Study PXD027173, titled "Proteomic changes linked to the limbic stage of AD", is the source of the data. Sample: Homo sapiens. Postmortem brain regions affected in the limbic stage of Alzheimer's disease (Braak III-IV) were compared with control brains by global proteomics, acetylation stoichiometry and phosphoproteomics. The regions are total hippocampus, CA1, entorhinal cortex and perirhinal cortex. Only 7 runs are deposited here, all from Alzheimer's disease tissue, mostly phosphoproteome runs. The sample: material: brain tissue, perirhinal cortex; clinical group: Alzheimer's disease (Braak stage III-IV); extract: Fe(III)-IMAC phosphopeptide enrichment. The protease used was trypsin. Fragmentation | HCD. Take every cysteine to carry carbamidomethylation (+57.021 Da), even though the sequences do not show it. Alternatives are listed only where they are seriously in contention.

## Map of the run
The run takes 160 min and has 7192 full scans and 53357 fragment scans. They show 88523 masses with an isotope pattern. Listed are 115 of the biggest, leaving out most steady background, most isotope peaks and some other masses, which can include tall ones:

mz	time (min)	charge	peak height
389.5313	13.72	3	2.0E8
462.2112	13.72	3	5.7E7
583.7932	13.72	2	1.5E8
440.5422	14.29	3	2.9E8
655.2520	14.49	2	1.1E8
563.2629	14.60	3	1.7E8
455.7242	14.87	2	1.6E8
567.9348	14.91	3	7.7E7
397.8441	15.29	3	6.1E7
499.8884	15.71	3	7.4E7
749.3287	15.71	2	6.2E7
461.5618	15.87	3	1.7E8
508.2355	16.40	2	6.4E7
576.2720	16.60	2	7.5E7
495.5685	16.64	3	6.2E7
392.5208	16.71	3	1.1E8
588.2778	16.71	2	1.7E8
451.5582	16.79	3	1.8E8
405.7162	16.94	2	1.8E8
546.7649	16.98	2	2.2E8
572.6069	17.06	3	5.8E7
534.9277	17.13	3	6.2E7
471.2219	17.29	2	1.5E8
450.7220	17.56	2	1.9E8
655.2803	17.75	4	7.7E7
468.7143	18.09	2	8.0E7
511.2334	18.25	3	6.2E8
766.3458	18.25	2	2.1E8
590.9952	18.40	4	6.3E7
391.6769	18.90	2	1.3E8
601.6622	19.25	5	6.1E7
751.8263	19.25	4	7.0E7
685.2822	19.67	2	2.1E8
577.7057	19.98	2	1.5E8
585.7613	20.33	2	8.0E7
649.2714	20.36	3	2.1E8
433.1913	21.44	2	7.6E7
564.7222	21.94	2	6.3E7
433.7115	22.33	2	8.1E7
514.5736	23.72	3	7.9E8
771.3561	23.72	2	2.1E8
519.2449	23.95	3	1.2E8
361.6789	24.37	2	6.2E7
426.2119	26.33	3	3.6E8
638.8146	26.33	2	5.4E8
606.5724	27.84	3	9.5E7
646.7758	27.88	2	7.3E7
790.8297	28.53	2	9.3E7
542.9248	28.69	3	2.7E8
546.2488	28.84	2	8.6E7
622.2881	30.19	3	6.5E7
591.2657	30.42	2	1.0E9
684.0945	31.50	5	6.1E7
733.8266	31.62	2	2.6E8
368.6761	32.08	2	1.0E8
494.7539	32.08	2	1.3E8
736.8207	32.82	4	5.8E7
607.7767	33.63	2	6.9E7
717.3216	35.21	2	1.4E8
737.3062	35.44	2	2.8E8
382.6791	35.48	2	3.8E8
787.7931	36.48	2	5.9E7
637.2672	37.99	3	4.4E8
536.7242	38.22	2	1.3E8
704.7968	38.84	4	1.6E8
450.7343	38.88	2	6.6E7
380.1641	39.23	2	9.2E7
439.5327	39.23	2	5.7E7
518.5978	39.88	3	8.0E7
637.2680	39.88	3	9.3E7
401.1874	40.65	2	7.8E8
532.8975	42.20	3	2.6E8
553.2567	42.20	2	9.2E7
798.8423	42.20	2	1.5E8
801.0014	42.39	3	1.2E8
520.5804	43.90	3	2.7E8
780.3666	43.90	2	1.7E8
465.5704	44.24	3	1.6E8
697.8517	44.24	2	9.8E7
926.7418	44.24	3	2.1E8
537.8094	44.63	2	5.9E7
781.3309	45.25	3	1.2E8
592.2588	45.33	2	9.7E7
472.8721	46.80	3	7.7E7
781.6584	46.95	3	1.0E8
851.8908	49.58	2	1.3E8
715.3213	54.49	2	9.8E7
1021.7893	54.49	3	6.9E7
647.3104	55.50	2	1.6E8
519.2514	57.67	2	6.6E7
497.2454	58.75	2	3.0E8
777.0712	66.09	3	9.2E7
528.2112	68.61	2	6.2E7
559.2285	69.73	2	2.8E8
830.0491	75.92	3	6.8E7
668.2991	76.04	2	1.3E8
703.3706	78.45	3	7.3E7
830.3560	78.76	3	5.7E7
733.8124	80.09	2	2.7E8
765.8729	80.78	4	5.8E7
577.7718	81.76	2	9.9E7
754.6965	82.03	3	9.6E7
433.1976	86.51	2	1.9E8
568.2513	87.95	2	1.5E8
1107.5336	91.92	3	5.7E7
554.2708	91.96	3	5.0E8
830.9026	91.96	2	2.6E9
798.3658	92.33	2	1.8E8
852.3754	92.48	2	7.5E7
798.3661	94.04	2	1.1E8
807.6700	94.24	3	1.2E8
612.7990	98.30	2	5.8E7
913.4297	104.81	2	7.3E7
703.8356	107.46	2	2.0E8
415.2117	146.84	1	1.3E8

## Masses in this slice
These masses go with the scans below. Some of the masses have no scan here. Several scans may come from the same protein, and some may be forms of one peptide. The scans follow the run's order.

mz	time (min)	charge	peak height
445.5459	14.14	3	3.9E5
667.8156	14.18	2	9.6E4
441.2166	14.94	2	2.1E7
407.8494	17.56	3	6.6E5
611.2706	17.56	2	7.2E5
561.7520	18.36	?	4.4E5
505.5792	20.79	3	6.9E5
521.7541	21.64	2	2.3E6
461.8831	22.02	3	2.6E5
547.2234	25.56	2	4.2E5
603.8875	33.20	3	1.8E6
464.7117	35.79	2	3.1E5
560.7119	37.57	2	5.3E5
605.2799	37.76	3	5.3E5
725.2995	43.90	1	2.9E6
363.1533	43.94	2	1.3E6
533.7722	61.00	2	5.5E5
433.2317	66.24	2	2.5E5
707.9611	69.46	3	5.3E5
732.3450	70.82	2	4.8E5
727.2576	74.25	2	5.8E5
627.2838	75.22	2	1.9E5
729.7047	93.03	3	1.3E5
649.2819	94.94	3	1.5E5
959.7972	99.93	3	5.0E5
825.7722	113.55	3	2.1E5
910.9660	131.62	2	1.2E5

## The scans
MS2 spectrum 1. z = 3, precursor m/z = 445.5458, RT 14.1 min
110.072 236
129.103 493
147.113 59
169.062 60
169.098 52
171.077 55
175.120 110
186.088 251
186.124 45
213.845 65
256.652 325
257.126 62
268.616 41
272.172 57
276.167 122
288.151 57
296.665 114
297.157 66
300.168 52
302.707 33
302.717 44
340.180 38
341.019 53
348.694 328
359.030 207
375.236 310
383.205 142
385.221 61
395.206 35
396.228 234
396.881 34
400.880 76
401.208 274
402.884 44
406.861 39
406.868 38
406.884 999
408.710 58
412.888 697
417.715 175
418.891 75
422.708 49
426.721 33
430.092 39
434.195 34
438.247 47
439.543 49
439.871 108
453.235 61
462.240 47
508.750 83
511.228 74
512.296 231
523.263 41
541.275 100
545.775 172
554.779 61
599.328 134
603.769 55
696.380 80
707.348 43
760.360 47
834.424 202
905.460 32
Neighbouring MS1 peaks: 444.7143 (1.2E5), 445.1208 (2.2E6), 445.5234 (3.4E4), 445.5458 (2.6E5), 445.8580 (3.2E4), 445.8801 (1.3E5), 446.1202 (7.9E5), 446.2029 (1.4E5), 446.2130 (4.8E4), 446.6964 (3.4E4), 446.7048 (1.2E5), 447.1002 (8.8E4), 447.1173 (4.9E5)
Ion assignments:
110.07,imm(H)
169.10,b2-NH3
175.12,y1
186.09,int(GQ)
186.12,b2
256.65,y4 2+
257.13,int(GQA)
276.17,y2
297.16,b3-NH3
300.17,y5 2+
340.18,y6-NH3 2+
348.69,y6 2+
375.24,y3
383.21,y7-H3PO4 2+
385.22,b4
412.89,prec-H3PO4 3+
426.72,y8-H3PO4 2+
439.54,prec-H2O 3+
439.87,prec-NH3 3+
462.24,y9-H3PO4 2+
511.23,y9 2+
512.30,y4
541.28,b6-H3PO4
554.78,y11-H3PO4 2+
599.33,y5
603.77,y11 2+
696.38,y6
Top hit: KGQASS[Phospho]PSHVTR, probability 95% or KGQAS[Phospho]SPSHVTR, probability 5%
The site of the modification is ambiguous.
Source protein: A-kinase anchor protein 6 (AKAP6, Q13023)

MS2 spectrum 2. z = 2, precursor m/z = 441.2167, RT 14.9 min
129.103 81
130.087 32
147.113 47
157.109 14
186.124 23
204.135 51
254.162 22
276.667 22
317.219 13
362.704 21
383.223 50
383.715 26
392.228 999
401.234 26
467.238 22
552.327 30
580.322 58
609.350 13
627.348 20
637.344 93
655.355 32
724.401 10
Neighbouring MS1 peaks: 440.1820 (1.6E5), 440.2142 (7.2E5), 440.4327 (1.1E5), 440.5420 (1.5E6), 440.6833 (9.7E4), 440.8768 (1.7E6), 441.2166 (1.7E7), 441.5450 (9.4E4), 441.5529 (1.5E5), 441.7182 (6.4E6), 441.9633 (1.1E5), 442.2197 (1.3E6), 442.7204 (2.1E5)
Ion assignments:
129.10,y1-H2O
130.09,y1-NH3
147.11,y1
186.12,y2-H2O
204.14,y2
254.16,b2
317.22,y3
392.23,prec-H3PO4 2+
467.24,b5-H3PO4
580.32,b6-H3PO4
627.35,y7-H3PO4
637.34,b7-H3PO4
Top hit: RPS[Phospho]GSLGK, probability 55% or RPSGS[Phospho]LGK, probability 40%
The site of the modification is ambiguous.
Source protein: G-protein coupled receptor family C group 5 member B (GPRC5B, Q9NZH0)

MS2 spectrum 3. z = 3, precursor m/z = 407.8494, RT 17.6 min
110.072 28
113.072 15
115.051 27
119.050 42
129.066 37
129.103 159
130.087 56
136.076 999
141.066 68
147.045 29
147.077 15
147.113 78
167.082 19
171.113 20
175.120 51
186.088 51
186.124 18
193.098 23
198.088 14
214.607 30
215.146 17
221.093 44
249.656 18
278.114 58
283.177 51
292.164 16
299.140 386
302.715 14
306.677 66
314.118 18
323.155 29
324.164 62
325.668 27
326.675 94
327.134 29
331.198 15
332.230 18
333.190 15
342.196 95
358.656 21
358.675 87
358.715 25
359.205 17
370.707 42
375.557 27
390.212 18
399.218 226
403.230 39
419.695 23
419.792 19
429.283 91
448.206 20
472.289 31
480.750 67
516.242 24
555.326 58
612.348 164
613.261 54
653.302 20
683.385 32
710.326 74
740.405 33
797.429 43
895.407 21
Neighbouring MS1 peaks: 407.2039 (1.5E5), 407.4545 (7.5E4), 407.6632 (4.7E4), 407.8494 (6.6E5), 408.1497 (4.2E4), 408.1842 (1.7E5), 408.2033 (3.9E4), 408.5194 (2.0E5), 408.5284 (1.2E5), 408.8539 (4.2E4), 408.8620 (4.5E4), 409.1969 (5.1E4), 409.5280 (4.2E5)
Ion assignments:
115.05,int(GG)
129.07,int(GA)
129.10,y1-H2O
130.09,y1-NH3
136.08,imm(Y)
147.11,y1
186.09,int(GGA)
186.12,int(GK)
193.10,int(YG-CO)
215.15,y4 2+
221.09,int(YG)
249.66,y5-H3PO4 2+
278.11,int(YGG)
283.18,int(PGK)
299.14,a2
306.68,y7-H3PO4 2+
327.13,b2
332.23,y3
342.20,y8-H3PO4 2+
370.71,y9-H3PO4 2+
399.22,y10-H3PO4 2+
419.70,y9 2+
429.28,y4
448.21,y10 2+
480.75,y11-H3PO4 2+
555.33,y6-H3PO4
612.35,y7-H3PO4
653.30,y6
683.39,y8-H3PO4
710.33,y7
740.41,y9-H3PO4
797.43,y10-H3PO4
895.41,y10
Top hit: YYGGAGGS[Phospho]PGKK, probability 99%
Source protein: Brain-enriched guanylate kinase-associated protein (BEGAIN, Q9BUH8)

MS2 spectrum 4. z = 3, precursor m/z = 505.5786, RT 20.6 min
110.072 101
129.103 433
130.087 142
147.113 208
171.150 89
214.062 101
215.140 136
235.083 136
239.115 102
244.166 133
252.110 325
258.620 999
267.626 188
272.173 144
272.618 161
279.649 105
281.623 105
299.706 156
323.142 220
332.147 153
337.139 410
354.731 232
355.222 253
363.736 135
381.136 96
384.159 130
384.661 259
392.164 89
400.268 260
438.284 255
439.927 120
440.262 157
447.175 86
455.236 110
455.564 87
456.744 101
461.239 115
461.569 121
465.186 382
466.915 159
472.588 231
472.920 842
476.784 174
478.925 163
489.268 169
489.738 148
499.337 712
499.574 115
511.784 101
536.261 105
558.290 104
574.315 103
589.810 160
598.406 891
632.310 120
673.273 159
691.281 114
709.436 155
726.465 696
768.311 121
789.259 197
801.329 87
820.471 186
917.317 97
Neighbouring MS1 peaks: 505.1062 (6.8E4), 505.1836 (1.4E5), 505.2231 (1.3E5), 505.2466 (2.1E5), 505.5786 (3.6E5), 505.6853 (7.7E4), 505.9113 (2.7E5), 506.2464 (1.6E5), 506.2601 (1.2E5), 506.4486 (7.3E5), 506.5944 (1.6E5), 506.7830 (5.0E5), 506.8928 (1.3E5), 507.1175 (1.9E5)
Ion assignments:
110.07,imm(H)
129.10,y1-H2O
130.09,y1-NH3
147.11,y1
235.08,b2-NH3
244.17,y2
252.11,b2
281.62,b6-H3PO4 2+
299.71,y5 2+
355.22,y6-NH3 2+
363.74,y6 2+
400.27,y3
465.19,b5-H3PO4
472.92,prec-H3PO4 3+
476.78,y8 2+
499.34,y4
499.57,prec-H2O 3+
598.41,y5
632.31,y11 2+
691.28,b7-H3PO4
709.44,y6-NH3
726.47,y6
789.26,b7
917.32,b8
Top hit: NHGSS[Phospho]PEQVVRPK, probability 70% or NHGS[Phospho]SPEQVVRPK, probability 25%
The site of the modification is ambiguous.
Source protein: E3 ubiquitin-protein ligase Praja-2 (PJA2, O43164)

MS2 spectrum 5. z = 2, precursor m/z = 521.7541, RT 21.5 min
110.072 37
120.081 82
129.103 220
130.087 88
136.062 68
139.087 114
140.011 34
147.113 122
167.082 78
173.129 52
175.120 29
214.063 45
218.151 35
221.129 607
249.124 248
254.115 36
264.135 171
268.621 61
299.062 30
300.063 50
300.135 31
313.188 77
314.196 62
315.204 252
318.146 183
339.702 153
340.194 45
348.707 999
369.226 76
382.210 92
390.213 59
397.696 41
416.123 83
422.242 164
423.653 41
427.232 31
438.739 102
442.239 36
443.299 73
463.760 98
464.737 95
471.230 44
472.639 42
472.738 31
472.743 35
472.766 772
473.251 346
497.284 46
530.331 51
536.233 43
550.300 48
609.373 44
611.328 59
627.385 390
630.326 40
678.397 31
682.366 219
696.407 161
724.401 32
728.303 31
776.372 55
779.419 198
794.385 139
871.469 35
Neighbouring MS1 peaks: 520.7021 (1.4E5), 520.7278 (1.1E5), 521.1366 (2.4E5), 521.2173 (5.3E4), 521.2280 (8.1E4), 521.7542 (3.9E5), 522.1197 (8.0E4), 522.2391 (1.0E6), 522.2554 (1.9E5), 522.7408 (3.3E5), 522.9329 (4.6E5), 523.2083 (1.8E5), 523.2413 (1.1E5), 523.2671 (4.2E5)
Ion assignments:
120.08,imm(F)
129.10,y1-H2O
130.09,y1-NH3
147.11,y1
218.15,y2
221.13,a2
249.12,b2
313.19,int(PSK)
314.20,y6 2+
315.20,y3
318.15,b3-H3PO4
348.71,y7-H3PO4 2+
397.70,y7 2+
416.12,b3
422.24,y8-H3PO4 2+
443.30,y4
471.23,y8 2+
472.77,prec-H3PO4 2+
530.33,y5
609.37,y6-H2O
627.39,y6
630.33,b6-H3PO4
696.41,y7-H3PO4
728.30,b6
776.37,y7-H2O
794.39,y7
Top hit: TFS[Phospho]PSKPAK, probability 99%
Source protein: Vacuolar fusion protein CCZ1 homolog (CCZ1, P86791)

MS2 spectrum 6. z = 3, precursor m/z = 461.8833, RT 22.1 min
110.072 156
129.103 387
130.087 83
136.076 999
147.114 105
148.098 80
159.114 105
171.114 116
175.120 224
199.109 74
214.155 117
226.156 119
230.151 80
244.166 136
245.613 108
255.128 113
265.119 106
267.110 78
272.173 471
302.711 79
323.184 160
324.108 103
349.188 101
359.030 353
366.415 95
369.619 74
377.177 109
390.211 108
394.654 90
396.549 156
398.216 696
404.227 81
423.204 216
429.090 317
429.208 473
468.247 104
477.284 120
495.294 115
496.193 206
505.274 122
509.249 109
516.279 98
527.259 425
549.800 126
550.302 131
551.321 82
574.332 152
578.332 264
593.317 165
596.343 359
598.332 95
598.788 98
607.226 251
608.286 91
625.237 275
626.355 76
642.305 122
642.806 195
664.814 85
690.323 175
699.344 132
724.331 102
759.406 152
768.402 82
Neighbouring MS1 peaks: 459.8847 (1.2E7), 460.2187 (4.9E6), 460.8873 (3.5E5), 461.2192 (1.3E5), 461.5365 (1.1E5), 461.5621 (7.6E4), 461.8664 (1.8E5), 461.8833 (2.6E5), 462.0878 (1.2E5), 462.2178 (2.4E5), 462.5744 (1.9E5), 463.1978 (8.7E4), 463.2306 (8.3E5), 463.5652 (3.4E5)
Ion assignments:
136.08,imm(Y)
175.12,y1
226.16,b2
265.12,int(TY)
272.17,y2
394.65,y6 2+
398.22,y4-H3PO4
468.25,int(PPATT)
477.28,b5-H2O
495.29,b5
496.19,y4
527.26,y5-H3PO4
578.33,b6-H2O
596.34,b6
607.23,y5-H2O
625.24,y5
690.32,y6-H3PO4
759.41,b7
Top hit: KPPATTYEGS[Phospho]PR, probability 99%
Source protein: Brain-enriched guanylate kinase-associated protein (BEGAIN, Q9BUH8)

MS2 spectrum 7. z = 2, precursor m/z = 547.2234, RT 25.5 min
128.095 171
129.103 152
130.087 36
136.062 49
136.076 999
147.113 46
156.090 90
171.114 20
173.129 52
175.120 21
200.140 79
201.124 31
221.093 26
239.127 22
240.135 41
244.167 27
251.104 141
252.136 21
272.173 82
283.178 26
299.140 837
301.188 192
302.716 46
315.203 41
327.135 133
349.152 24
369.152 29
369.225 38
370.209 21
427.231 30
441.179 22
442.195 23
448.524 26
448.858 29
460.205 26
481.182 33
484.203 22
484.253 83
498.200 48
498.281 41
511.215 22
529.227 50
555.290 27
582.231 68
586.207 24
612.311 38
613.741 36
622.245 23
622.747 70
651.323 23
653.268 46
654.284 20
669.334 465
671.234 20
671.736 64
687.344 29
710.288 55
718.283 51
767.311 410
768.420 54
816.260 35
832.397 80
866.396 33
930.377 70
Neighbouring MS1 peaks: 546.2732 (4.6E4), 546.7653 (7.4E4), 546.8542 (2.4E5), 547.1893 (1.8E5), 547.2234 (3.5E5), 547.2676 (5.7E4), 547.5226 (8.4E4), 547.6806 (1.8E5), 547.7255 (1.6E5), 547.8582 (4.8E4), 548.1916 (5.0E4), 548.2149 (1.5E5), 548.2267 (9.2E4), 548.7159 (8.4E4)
Compared with scan 3, this peptide measures about 128.09 Da lighter. Shared peaks include scan 3's b2 and y1. Shifted by that mass: scan 3's y4 to 301.19 (y3 here), y7 to 582.23 (y6 here), y10 to 767.31 (y9 here).
Ion assignments:
129.10,y1-H2O
130.09,y1-NH3
136.08,imm(Y)
147.11,y1
221.09,int(YG)
283.18,y3-H2O
299.14,a2
301.19,y3
327.14,b2
349.15,int(YGGA)
370.21,y4-H3PO4
427.23,y5-H3PO4
441.18,b4
484.25,y6-H3PO4
555.29,y7-H3PO4
582.23,y6
612.31,y8-H3PO4
653.27,y7
669.33,y9-H3PO4
710.29,y8
767.31,y9
832.40,y10-H3PO4
930.38,y10
Top hit: YYGGAGGS[Phospho]PGK, probability 99%
Source protein: Brain-enriched guanylate kinase-associated protein (BEGAIN, Q9BUH8)

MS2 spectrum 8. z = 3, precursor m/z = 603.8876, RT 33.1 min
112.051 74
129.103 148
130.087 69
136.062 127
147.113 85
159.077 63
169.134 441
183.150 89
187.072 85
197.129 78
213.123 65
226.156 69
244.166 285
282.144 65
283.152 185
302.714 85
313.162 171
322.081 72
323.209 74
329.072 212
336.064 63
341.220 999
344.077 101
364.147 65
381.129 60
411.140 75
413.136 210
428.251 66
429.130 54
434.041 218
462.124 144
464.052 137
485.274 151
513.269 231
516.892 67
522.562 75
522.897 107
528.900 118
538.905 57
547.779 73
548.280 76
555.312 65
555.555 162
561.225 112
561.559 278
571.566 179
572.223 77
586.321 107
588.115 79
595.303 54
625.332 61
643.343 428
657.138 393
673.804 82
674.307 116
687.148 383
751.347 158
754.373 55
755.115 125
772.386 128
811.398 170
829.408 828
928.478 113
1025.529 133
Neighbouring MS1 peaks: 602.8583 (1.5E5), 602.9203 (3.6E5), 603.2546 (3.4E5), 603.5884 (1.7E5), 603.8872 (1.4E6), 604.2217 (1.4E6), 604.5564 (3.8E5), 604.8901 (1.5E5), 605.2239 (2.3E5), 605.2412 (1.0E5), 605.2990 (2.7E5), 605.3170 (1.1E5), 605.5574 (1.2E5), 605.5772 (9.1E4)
Ion assignments:
129.10,y1-H2O
130.09,y1-NH3
147.11,y1
226.16,y2-H2O
244.17,y2
323.21,y3-H2O
341.22,y3
Top hit: KDVCIS[Phospho]T[Phospho]DDDCPPK, probability 30% or other, probability 70%
Source protein: Formin-1 (FMN1, Q68DA7), if the peptide is right

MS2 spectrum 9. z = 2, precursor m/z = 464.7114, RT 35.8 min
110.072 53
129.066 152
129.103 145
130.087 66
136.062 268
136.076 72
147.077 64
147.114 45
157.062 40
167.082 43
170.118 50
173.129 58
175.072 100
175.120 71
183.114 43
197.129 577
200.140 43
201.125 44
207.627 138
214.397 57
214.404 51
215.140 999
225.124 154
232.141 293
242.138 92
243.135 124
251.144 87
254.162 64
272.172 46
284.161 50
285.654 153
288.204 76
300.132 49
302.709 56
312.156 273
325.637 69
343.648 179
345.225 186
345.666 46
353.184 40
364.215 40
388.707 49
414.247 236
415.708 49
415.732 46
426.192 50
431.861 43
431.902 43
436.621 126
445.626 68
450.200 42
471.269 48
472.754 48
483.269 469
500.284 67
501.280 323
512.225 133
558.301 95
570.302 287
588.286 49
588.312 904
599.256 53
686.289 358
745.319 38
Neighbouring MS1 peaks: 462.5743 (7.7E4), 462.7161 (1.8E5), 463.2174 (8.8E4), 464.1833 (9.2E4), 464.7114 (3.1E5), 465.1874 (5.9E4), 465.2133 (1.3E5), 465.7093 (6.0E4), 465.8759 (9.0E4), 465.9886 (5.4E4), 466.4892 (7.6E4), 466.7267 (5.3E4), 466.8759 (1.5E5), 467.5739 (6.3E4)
Ion assignments:
147.08,int(SS-CO)
157.06,int(SS-H2O)
173.13,int(IS-CO)
175.07,int(SS)
175.12,y1
183.11,int(IS-H2O)
201.13,int(IS)
207.63,y4-H3PO4 2+
215.14,a2
225.12,b2-H2O
232.14,y2
243.14,b2
251.14,y5-H3PO4 2+
300.13,y5 2+
312.16,b3-H2O
343.65,y6 2+
345.23,y3
414.25,y4-H3PO4
501.28,y5-H3PO4
512.23,y4
588.31,y6-H3PO4
599.26,y5
686.29,y6
Top hit: EISSS[Phospho]LGR, probability 99%
Source protein: A-kinase anchor protein 6 (AKAP6, Q13023)

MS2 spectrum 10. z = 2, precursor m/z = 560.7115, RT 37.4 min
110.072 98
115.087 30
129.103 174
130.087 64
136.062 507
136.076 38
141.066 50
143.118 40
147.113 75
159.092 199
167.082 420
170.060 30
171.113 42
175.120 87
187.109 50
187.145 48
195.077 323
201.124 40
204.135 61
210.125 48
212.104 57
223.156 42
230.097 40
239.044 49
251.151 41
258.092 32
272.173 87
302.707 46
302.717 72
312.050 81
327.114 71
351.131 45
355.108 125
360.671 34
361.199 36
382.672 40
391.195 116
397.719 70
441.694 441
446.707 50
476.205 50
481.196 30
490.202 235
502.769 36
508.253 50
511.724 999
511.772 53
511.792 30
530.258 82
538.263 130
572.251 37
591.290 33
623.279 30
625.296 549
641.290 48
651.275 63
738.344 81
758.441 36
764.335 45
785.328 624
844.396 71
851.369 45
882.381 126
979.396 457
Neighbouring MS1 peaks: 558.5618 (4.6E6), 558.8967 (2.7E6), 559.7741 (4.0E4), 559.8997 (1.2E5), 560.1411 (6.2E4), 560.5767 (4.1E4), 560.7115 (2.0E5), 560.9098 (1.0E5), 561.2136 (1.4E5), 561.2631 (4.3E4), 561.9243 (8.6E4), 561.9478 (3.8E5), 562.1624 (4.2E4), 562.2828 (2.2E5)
Ion assignments:
141.07,b2-H3PO4
175.12,y1
230.10,int(PC-CO)
239.04,b2
258.09,int(PC)
391.20,y3
441.69,y7 2+
476.21,y8-H3PO4 2+
511.72,prec-H3PO4 2+
538.26,y4
625.30,y5
785.33,y6
882.38,y7
Top hit: AS[Phospho]PCSFSER, probability 99%
Source protein: Brain-enriched guanylate kinase-associated protein (BEGAIN, Q9BUH8)

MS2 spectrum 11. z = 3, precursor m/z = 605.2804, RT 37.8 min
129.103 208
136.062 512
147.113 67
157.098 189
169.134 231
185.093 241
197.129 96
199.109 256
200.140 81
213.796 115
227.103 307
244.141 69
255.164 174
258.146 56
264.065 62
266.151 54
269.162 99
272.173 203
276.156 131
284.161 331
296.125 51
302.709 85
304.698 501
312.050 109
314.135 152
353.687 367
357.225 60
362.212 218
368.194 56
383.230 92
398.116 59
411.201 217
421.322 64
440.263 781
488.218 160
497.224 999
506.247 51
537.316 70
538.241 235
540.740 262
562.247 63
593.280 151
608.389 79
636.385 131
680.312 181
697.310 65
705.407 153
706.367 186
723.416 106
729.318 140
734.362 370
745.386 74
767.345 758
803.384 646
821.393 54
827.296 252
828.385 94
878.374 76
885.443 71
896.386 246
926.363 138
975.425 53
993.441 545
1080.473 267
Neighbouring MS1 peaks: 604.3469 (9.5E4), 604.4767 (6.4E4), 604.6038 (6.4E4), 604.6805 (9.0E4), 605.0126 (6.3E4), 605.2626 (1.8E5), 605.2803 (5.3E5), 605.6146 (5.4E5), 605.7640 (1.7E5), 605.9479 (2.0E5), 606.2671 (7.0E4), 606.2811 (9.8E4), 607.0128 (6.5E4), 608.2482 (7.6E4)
Ion assignments:
129.10,y1-H2O
147.11,y1
157.10,int(SP-CO)
169.13,int(PV-CO)
185.09,int(SP)
197.13,int(PV)
199.11,int(PE-CO)
227.10,int(PE)
244.14,b2
258.15,y2-H2O
266.15,int(PVS-H2O)
269.16,b5-H3PO4 2+
276.16,y2
284.16,int(PVS)
296.13,int(SPE-H2O)
314.14,int(SPE)
357.23,b3
362.21,b7-H3PO4 2+
411.20,b7 2+
440.26,b4-H3PO4
488.22,y9-H2O 2+
497.22,y9 2+
506.25,y4
537.32,b5-H3PO4
538.24,b4
540.74,y10 2+
593.28,y5
636.39,b6-H3PO4
680.31,y6
706.37,a6
723.42,b7-H3PO4
734.36,b6
767.35,y7
803.38,b7-H2O
821.39,b7
878.37,y8-H2O
896.39,y8
975.43,y9-H2O
993.44,y9
1080.47,y10
Top hit: SRLT[Phospho]PVSPESSSTEEK, probability 99%
Source protein: Sequestosome-1 (SQSTM1, Q13501)

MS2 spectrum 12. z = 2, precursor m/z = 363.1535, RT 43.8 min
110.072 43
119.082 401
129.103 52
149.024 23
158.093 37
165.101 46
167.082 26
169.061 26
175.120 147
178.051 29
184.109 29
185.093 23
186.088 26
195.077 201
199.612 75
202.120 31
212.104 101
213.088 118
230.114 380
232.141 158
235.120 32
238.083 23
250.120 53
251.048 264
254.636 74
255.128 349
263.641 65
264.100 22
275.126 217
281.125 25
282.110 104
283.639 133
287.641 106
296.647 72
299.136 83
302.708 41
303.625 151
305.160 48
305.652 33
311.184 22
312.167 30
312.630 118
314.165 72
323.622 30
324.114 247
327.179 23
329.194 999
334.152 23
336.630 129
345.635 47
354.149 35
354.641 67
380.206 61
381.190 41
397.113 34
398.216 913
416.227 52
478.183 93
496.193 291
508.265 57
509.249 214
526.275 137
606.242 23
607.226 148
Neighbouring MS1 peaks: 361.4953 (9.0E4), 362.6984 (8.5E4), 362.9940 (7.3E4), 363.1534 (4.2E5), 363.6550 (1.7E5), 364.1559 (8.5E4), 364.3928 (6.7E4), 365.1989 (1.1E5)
Ion assignments:
158.09,y1-NH3
175.12,y1
199.61,y4-H3PO4 2+
202.12,a3
212.10,b3-H2O
230.11,b3
232.14,y2
299.14,b4-H3PO4
311.18,y3-H2O
312.17,y3-NH3
314.17,prec-H3PO4 2+
329.19,y3
354.15,prec-H2O 2+
354.64,prec-NH3 2+
397.11,b4
398.22,y4-H3PO4
478.18,y4-H2O
496.19,y4
Top hit: AASS[Phospho]PGR, probability 95%
Source protein: Forkhead box protein N1 (FOXN1, O15353) (or a close relative)

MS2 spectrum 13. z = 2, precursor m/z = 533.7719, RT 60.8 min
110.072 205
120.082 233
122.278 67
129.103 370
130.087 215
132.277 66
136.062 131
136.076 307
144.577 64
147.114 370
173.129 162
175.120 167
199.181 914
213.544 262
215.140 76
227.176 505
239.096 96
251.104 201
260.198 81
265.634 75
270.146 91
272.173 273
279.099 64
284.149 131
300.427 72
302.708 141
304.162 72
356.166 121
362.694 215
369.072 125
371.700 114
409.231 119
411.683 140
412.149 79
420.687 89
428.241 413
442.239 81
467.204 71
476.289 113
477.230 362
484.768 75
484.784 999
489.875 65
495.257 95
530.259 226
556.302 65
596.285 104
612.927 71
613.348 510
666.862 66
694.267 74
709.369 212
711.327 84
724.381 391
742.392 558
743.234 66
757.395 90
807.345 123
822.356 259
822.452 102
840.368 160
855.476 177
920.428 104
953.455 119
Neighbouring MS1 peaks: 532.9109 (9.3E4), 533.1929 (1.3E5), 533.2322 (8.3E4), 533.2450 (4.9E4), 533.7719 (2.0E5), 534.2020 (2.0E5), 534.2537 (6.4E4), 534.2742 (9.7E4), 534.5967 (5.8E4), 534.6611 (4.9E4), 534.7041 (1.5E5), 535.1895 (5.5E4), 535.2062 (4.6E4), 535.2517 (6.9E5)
Ion assignments:
110.07,imm(H)
120.08,imm(F)
129.10,y1-H2O
130.09,y1-NH3
147.11,y1
199.18,a2
227.18,b2
260.20,y2
356.17,y5 2+
371.70,y6-H3PO4 2+
411.68,y6-H2O 2+
420.69,y6 2+
428.24,y7-H3PO4 2+
476.29,y4-H3PO4
477.23,y7 2+
484.78,prec-H3PO4 2+
613.35,y5-H3PO4
709.37,b6-H3PO4
711.33,y5
742.39,y6-H3PO4
807.35,b6
822.36,y6-H2O
822.45,b7-H3PO4
840.37,y6
855.48,y7-H3PO4
920.43,b7
953.46,y7
Top hit: LLEHS[Phospho]FIK, probability 99%
Source protein: Dual specificity mitogen-activated protein kinase kinase 7 (MAP2K7, O14733)

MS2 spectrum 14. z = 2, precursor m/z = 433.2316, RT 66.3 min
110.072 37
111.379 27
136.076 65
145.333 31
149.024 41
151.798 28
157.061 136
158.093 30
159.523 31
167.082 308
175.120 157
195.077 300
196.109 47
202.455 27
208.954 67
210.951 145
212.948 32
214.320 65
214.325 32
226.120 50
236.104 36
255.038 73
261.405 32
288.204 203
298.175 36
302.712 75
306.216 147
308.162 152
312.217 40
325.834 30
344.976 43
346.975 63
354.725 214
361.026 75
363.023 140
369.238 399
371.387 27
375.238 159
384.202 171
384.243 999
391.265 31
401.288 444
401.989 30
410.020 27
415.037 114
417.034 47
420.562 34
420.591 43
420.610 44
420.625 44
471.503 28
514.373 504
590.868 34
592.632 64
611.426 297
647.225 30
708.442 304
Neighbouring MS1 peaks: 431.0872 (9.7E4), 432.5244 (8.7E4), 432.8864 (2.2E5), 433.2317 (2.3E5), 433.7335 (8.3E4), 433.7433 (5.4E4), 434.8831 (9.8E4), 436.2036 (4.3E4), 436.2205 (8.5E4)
Ion assignments:
157.06,b2-H3PO4
158.09,y1-NH3
175.12,y1
255.04,b2
288.20,y2
306.22,y5 2+
384.24,prec-H3PO4 2+
401.29,y3
514.37,y4
611.43,y5
Top hit: SS[Phospho]PLLLR, probability 65% or S[Phospho]SPLLLR, probability 35%
The site of the modification is ambiguous.
Source protein: Ankyrin repeat domain-containing protein SOWAHA (SOWAHA, Q2M3V2)

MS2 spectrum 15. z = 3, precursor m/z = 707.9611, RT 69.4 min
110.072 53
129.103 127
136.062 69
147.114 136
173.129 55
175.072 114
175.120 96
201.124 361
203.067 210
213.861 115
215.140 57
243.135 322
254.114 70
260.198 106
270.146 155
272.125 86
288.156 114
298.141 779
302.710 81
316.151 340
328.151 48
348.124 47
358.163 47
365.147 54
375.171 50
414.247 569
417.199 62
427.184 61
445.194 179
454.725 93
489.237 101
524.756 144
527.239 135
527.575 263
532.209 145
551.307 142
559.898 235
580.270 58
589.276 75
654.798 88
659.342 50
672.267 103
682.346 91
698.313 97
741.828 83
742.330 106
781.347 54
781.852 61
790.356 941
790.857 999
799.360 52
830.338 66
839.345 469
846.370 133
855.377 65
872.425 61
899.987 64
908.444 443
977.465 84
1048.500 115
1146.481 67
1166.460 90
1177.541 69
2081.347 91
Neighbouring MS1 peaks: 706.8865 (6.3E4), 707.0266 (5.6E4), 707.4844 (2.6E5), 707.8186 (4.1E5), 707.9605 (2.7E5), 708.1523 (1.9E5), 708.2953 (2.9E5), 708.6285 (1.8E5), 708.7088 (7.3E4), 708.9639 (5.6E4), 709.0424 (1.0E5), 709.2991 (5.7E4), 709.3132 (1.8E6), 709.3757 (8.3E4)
Ion assignments:
110.07,imm(H)
173.13,int(SL-CO)
175.07,a2
175.12,y1
201.12,int(SL)
203.07,b2
215.14,int(LE-CO)
243.14,int(LE)
254.11,int(PSS-H2O)
272.13,int(PSS)
288.16,a3
298.14,b3-H2O
316.15,b3
348.12,int(SME)
414.25,y4
417.20,a4
427.18,b4-H2O
445.19,b4
454.73,y8 2+
489.24,y9-H3PO4 2+
524.76,y10-H3PO4 2+
532.21,int(PSSME)
551.31,y5
589.28,y11-H3PO4 2+
654.80,y12-H3PO4 2+
682.35,y6
741.83,y14-H3PO4 2+
742.33,y14-H3PO4 2+ 13C
790.36,y15-H3PO4 2+
790.86,y15-H3PO4 2+ 13C
830.34,y15-H2O 2+
839.35,y15 2+
908.44,y8
977.47,y9-H3PO4
1048.50,y10-H3PO4
1146.48,y10
1177.54,y11-H3PO4
Top hit: DSLEPSSMEAS[Phospho]PEMHPAAR, probability 99%
Source protein: Brain-enriched guanylate kinase-associated protein (BEGAIN, Q9BUH8)

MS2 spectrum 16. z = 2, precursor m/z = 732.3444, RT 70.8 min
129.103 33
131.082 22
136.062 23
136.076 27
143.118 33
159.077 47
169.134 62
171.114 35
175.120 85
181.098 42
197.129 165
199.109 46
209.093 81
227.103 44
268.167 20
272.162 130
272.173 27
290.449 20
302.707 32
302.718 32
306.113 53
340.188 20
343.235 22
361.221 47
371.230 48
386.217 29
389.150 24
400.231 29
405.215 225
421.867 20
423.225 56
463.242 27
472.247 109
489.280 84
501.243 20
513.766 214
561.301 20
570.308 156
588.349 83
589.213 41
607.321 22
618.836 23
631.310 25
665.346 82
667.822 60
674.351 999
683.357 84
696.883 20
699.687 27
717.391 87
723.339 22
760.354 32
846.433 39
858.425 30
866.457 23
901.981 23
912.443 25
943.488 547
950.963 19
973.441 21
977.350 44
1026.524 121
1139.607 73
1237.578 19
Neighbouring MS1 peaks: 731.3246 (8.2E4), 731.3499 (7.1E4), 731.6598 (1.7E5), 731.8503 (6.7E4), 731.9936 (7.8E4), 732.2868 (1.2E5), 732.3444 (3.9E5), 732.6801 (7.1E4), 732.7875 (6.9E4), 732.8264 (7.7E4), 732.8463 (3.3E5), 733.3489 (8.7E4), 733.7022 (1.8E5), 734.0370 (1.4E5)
Ion assignments:
175.12,y1
199.11,a2
209.09,b2-H2O
227.10,b2
340.19,b3
361.22,y3
423.23,b4-H3PO4
463.24,y8-H2O 2+
472.25,y8 2+
489.28,y4
513.77,y9-H3PO4 2+
570.31,y10-H3PO4 2+
588.35,y5
618.84,y11-H3PO4 2+
667.82,y11 2+
683.36,prec-H3PO4 2+
717.39,y6
723.34,prec-H2O 2+
846.43,y7
943.49,y8
1026.52,y9-H3PO4
1139.61,y10-H3PO4
1237.58,y10
Top hit: EPLT[Phospho]PEEVQSVR, probability 99%
Source protein: Anamorsin (CIAPIN1, Q6FI81)

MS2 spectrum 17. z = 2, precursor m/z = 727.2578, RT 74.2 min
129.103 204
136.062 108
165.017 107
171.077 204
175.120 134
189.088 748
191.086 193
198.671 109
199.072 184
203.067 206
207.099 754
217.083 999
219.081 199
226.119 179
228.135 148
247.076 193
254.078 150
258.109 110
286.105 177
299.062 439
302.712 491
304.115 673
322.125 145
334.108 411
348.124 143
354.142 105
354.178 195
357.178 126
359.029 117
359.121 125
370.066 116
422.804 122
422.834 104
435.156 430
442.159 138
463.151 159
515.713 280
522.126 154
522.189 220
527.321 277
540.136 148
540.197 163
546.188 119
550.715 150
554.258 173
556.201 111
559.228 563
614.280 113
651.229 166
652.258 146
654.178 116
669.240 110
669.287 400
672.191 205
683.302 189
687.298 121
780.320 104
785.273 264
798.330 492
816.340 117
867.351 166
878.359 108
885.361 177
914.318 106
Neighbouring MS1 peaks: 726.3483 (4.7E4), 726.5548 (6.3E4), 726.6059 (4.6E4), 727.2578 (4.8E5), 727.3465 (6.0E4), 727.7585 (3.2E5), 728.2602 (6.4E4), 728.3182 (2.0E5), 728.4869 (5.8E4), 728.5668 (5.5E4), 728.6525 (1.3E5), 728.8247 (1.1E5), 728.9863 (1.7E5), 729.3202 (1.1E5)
Ion assignments:
189.09,y2-H2O
203.07,b2
207.10,y2
304.12,y3-H2O
322.13,y3
334.11,int(SMD)
348.12,int(ESM)
357.18,int(NLE)
359.12,b4-H3PO4
370.07,b3
435.16,y4-H2O
463.15,int(ESMD)
522.19,y5-H2O
540.14,b5-H2O
540.20,y5
651.23,y6-H2O
654.18,b6-H2O
669.24,y6
672.19,b6
687.30,b7-H3PO4
785.27,b7
816.34,b8-H3PO4
878.36,y8-H2O
914.32,b8
Top hit: DSS[Phospho]STNLESMDTS, probability 80% or DSSS[Phospho]TNLESMDTS, probability 10% or DS[Phospho]SSTNLESMDTS, probability 5%
The site of the modification is ambiguous.
Source protein: Cullin-associated NEDD8-dissociated protein 1 (CAND1, Q86VP6)

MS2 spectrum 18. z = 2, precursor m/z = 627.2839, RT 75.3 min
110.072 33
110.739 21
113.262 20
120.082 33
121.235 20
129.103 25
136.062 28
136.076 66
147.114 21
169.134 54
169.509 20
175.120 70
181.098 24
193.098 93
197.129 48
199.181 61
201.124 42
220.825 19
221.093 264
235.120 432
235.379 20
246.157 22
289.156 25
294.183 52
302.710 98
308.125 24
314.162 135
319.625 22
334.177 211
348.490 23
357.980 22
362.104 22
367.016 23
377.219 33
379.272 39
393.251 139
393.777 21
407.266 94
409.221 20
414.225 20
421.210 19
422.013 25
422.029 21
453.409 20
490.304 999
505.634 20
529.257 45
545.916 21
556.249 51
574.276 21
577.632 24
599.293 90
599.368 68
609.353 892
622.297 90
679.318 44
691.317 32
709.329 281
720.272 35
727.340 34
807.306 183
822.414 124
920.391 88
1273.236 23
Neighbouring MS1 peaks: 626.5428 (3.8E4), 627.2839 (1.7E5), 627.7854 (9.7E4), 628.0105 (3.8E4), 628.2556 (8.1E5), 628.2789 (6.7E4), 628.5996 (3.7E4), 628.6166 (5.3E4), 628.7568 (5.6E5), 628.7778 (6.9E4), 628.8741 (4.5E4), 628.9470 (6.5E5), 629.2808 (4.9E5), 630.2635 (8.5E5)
Ion assignments:
136.08,imm(Y)
175.12,y1
193.10,a2
221.09,b2
246.16,y2
334.18,b3
409.22,y3
622.30,y6-H3PO4
709.33,y7-H3PO4
720.27,y6
807.31,y7
822.41,y8-H3PO4
920.39,y8
Top hit: GYLISGS[Phospho]SYAR, probability 55% or GYLISGSS[Phospho]YAR, probability 40%
The site of the modification is ambiguous.
Source protein: Cullin-associated NEDD8-dissociated protein 1 (CAND1, Q86VP6)

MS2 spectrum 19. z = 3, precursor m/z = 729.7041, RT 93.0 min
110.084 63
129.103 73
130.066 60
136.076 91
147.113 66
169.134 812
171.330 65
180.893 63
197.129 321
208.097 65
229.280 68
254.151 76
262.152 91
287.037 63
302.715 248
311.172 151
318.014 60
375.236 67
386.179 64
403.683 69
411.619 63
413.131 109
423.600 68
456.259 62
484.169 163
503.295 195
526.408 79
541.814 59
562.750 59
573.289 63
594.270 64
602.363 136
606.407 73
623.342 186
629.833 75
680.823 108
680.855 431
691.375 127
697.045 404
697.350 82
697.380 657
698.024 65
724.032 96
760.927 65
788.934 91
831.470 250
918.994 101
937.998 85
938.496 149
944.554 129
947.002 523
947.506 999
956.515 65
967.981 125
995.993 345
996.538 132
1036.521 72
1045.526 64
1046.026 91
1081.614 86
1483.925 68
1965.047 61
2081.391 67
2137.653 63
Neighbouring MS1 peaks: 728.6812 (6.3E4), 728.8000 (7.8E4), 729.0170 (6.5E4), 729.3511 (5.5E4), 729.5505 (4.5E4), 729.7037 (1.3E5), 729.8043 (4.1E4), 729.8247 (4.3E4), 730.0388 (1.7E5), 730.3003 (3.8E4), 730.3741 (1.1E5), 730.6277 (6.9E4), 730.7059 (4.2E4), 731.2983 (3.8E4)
Ion assignments:
169.13,a2
197.13,b2
254.15,b3
262.15,y2
311.17,b4
503.30,y5
573.29,b12-H3PO4 2+
602.36,y6
629.83,b13-H3PO4 2+
697.05,prec-H3PO4 3+
697.35,y20 3+
697.38,prec-H3PO4 3+ 13C
724.03,prec-NH3 3+
788.93,y15-H3PO4 2+
831.47,y8
944.55,y9
947.00,y19-H3PO4 2+
947.51,y19-H3PO4 2+ 13C
995.99,y19 2+
996.54,y20-H3PO4 2+
1036.52,y20-H2O 2+
1045.53,y20 2+
1046.03,y20 2+ 13C
1081.61,y10
Top hit: PVGGTTGS[Phospho]QIQHLTQVGIASR, probability 90%
Source protein: UPF0606 protein KIAA1549 (KIAA1549, Q9HCM3)

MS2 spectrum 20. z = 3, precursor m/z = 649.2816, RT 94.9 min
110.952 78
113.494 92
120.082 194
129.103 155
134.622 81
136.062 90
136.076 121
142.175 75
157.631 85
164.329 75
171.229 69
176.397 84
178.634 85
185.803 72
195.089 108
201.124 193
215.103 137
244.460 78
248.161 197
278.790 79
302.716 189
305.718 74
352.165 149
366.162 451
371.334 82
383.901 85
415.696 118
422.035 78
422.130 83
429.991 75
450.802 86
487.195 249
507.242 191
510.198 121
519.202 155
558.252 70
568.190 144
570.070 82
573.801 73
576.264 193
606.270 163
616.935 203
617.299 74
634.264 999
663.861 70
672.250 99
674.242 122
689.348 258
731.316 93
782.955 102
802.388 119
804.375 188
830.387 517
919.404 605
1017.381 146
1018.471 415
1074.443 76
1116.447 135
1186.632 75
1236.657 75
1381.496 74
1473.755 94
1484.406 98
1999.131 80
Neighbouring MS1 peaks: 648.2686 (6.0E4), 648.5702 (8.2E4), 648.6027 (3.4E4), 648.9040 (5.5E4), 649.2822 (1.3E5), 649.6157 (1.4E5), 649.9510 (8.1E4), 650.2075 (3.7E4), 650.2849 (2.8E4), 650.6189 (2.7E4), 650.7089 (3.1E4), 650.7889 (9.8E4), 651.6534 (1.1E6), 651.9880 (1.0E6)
Ion assignments:
120.08,imm(F)
129.10,y1-H2O
136.08,imm(Y)
195.09,b2
215.10,int(VD)
248.16,y2
366.16,b6 2+
415.70,b7 2+
487.20,b4
507.24,y5
576.26,y6-H3PO4
606.27,a5
634.26,b5
674.24,y6
689.35,y7-H3PO4
731.32,b6
802.39,a7
804.38,y8-H3PO4
830.39,b7
919.40,y9-H3PO4
1017.38,y9
1018.47,y10-H3PO4
1116.45,y10
Top hit: GHYEFPVVDDLS[Phospho]SGDTK, probability 95%
Source protein: UPF0606 protein KIAA1549 (KIAA1549, Q9HCM3)

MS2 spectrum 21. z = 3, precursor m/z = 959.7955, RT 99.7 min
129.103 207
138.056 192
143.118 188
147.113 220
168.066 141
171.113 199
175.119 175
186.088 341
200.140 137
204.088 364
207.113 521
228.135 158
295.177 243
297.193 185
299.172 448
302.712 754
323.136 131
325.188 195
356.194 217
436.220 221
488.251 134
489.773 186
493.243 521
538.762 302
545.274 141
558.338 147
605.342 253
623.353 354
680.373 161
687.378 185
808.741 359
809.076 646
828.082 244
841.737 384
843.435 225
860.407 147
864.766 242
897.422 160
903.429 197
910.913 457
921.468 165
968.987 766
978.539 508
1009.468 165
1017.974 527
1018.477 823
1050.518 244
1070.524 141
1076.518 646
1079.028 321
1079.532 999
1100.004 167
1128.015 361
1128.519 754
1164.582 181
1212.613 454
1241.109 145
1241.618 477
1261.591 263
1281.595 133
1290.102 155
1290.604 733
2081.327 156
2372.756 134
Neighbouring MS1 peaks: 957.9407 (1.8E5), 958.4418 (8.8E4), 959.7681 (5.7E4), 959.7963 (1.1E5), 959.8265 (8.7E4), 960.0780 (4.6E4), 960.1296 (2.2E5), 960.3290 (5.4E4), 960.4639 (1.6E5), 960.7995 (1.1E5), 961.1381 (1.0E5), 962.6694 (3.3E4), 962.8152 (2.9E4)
Ion assignments:
129.10,y1-H2O
143.12,a2
147.11,y1
171.11,b2
186.09,int(QG)
228.14,int(GLG)
299.17,b3
325.19,int(GPGL)
356.19,b4
436.22,b5-NH3
488.25,int(PGLGY)
489.77,y10-H3PO4 2+
493.24,b6-NH3
538.76,y10 2+
605.34,b7-H2O
623.35,b7
680.37,b8
843.44,b9
860.41,y25 3+
968.99,y19-H3PO4 2+
978.54,y10-H3PO4
1009.47,y19-NH3 2+
1017.97,y19 2+
1018.48,y19 2+ 13C
1050.52,y20-H3PO4 2+
1076.52,y10
1079.03,y21-H3PO4 2+
1128.02,y21 2+
1128.52,y21 2+ 13C
1212.61,y24-H3PO4 2+
1241.11,y25-H3PO4 2+
1261.59,y24 2+
1281.60,y25-NH3 2+
1290.10,y25 2+
Top hit: GLQGPGLGYPTSSTEDLQPGHSSAS[Phospho]LIK, probability 35% or GLQGPGLGYPTSSTEDLQPGHSS[Phospho]ASLIK, probability 35% or GLQGPGLGYPTSSTEDLQPGHS[Phospho]SASLIK, probability 20%
The site of the modification is ambiguous.
Source protein: UPF0606 protein KIAA1549 (KIAA1549, Q9HCM3)

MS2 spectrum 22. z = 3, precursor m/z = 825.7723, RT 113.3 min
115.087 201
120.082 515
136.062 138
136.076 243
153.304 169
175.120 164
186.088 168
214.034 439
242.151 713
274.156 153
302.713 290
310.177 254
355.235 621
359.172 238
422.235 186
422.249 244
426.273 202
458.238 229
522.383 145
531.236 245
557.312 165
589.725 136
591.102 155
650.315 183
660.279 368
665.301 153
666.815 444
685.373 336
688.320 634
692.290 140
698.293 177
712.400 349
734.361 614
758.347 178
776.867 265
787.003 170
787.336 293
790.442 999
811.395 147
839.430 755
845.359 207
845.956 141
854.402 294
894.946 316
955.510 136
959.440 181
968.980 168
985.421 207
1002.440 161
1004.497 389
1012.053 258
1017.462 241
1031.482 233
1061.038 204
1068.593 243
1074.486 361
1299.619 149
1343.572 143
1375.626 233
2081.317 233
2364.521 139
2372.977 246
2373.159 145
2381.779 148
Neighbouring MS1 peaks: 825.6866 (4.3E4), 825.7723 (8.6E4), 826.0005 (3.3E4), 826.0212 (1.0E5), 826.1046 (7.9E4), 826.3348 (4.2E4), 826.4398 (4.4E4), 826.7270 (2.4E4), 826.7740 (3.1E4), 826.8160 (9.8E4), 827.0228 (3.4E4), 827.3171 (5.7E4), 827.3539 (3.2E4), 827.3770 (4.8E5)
Ion assignments:
175.12,y1
242.15,b2
355.24,b3
426.27,int(QLIA)
458.24,y4
650.32,y11 2+
685.37,y13-H3PO4 2+
734.36,y13 2+
790.44,y15-H3PO4 2+
839.43,y15 2+
894.95,y16-NH3 2+
955.51,y18-H3PO4 2+
968.98,y17 2+
1004.50,y18 2+
1012.05,y19-H3PO4 2+
1061.04,y19 2+
1068.59,y20-H3PO4 2+
1299.62,y11
Top hit: IQLIAMQPIPAPPVQRPS[Phospho]PADR, probability 90%
Source protein: UPF0606 protein KIAA1549 (KIAA1549, Q9HCM3)

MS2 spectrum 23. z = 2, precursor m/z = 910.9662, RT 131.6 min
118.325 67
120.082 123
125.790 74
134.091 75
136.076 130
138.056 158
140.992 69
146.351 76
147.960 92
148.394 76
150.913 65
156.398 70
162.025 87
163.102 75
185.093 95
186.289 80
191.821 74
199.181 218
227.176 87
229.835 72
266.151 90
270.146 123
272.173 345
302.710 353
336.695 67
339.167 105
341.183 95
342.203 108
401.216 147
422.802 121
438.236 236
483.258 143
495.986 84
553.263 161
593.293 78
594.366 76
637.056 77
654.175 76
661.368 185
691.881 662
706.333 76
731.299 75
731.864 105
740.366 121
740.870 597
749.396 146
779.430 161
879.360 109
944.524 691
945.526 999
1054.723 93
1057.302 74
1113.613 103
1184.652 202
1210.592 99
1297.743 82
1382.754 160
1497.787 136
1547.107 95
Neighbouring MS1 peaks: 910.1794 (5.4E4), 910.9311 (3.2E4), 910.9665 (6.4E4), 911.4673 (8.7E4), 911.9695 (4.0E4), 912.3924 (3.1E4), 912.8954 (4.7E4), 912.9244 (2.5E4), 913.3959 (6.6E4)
Ion assignments:
120.08,imm(F)
199.18,a2
227.18,b2
270.15,int(PTA)
272.17,y2
342.20,b3
401.22,y3
661.37,y5
740.37,y13 2+
779.43,b8-H3PO4
944.52,y8
1210.59,y10
Top hit: ILDPTAS[Phospho]VPSVFIEPR, probability 90%
Source protein: UPF0606 protein KIAA1549 (KIAA1549, Q9HCM3)

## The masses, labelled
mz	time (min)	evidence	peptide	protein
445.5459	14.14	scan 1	KGQASS[Phospho]PSHVTR (site uncertain)	AKAP6
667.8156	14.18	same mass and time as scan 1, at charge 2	KGQASS[Phospho]PSHVTR (site uncertain)	AKAP6
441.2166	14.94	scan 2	RPS[Phospho]GSLGK (site uncertain)	GPRC5B
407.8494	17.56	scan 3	YYGGAGGS[Phospho]PGKK	BEGAIN
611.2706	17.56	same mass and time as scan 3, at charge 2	YYGGAGGS[Phospho]PGKK	BEGAIN
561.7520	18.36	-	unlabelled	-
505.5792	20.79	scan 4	NHGSS[Phospho]PEQVVRPK (site uncertain)	PJA2
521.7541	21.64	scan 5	TFS[Phospho]PSKPAK	CCZ1
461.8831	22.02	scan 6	KPPATTYEGS[Phospho]PR	BEGAIN
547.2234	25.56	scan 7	YYGGAGGS[Phospho]PGK	BEGAIN
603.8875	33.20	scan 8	KDVCIS[Phospho]T[Phospho]DDDCPPK (only a guess)	FMN1, if the peptide is right
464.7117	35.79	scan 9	EISSS[Phospho]LGR	AKAP6
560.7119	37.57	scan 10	AS[Phospho]PCSFSER	BEGAIN
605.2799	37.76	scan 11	SRLT[Phospho]PVSPESSSTEEK	SQSTM1
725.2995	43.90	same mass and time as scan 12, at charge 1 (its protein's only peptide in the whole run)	AASS[Phospho]PGR	FOXN1 (or a close relative) (rests on one peptide)
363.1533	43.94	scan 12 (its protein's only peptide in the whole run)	AASS[Phospho]PGR	FOXN1 (or a close relative) (rests on one peptide)
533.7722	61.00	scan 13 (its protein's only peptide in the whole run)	LLEHS[Phospho]FIK	MAP2K7 (rests on one peptide)
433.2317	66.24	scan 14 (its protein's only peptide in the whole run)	SS[Phospho]PLLLR (site uncertain)	SOWAHA (rests on one peptide)
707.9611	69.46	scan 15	DSLEPSSMEAS[Phospho]PEMHPAAR	BEGAIN
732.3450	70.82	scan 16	EPLT[Phospho]PEEVQSVR	CIAPIN1
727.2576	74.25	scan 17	DSS[Phospho]STNLESMDTS (site uncertain)	CAND1
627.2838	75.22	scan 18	GYLISGS[Phospho]SYAR (site uncertain)	CAND1
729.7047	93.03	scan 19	PVGGTTGS[Phospho]QIQHLTQVGIASR	KIAA1549
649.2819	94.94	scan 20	GHYEFPVVDDLS[Phospho]SGDTK	KIAA1549
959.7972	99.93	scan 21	GLQGPGLGYPTSSTEDLQPGHSSAS[Phospho]LIK (site uncertain)	KIAA1549
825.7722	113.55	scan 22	IQLIAMQPIPAPPVQRPS[Phospho]PADR	KIAA1549
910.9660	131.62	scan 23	ILDPTAS[Phospho]VPSVFIEPR	KIAA1549

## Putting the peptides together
- Scans 1 and 9: 2 peptides of A-kinase anchor protein 6 (AKAP6, Q13023). These scans cover residues 477-484 and 605-616 of its 2319 residues.
- Scans 3, 6, 7, 10 and 15: 5 peptides of Brain-enriched guanylate kinase-associated protein (BEGAIN, Q9BUH8). These scans cover residues 337-348, 439-459 and 543-561 of its 593 residues.
- Scans 17 and 18: 2 peptides of Cullin-associated NEDD8-dissociated protein 1 (CAND1, Q86VP6). These scans cover residues 972-982 and 1218-1230 of its 1230 residues.
- Scans 19, 20, 21, 22 and 23: 5 peptides of UPF0606 protein KIAA1549 (KIAA1549, Q9HCM3). These scans cover residues 1486-1507, 1543-1559, 1575-1590, 1812-1832 and 1902-1929 of its 1950 residues.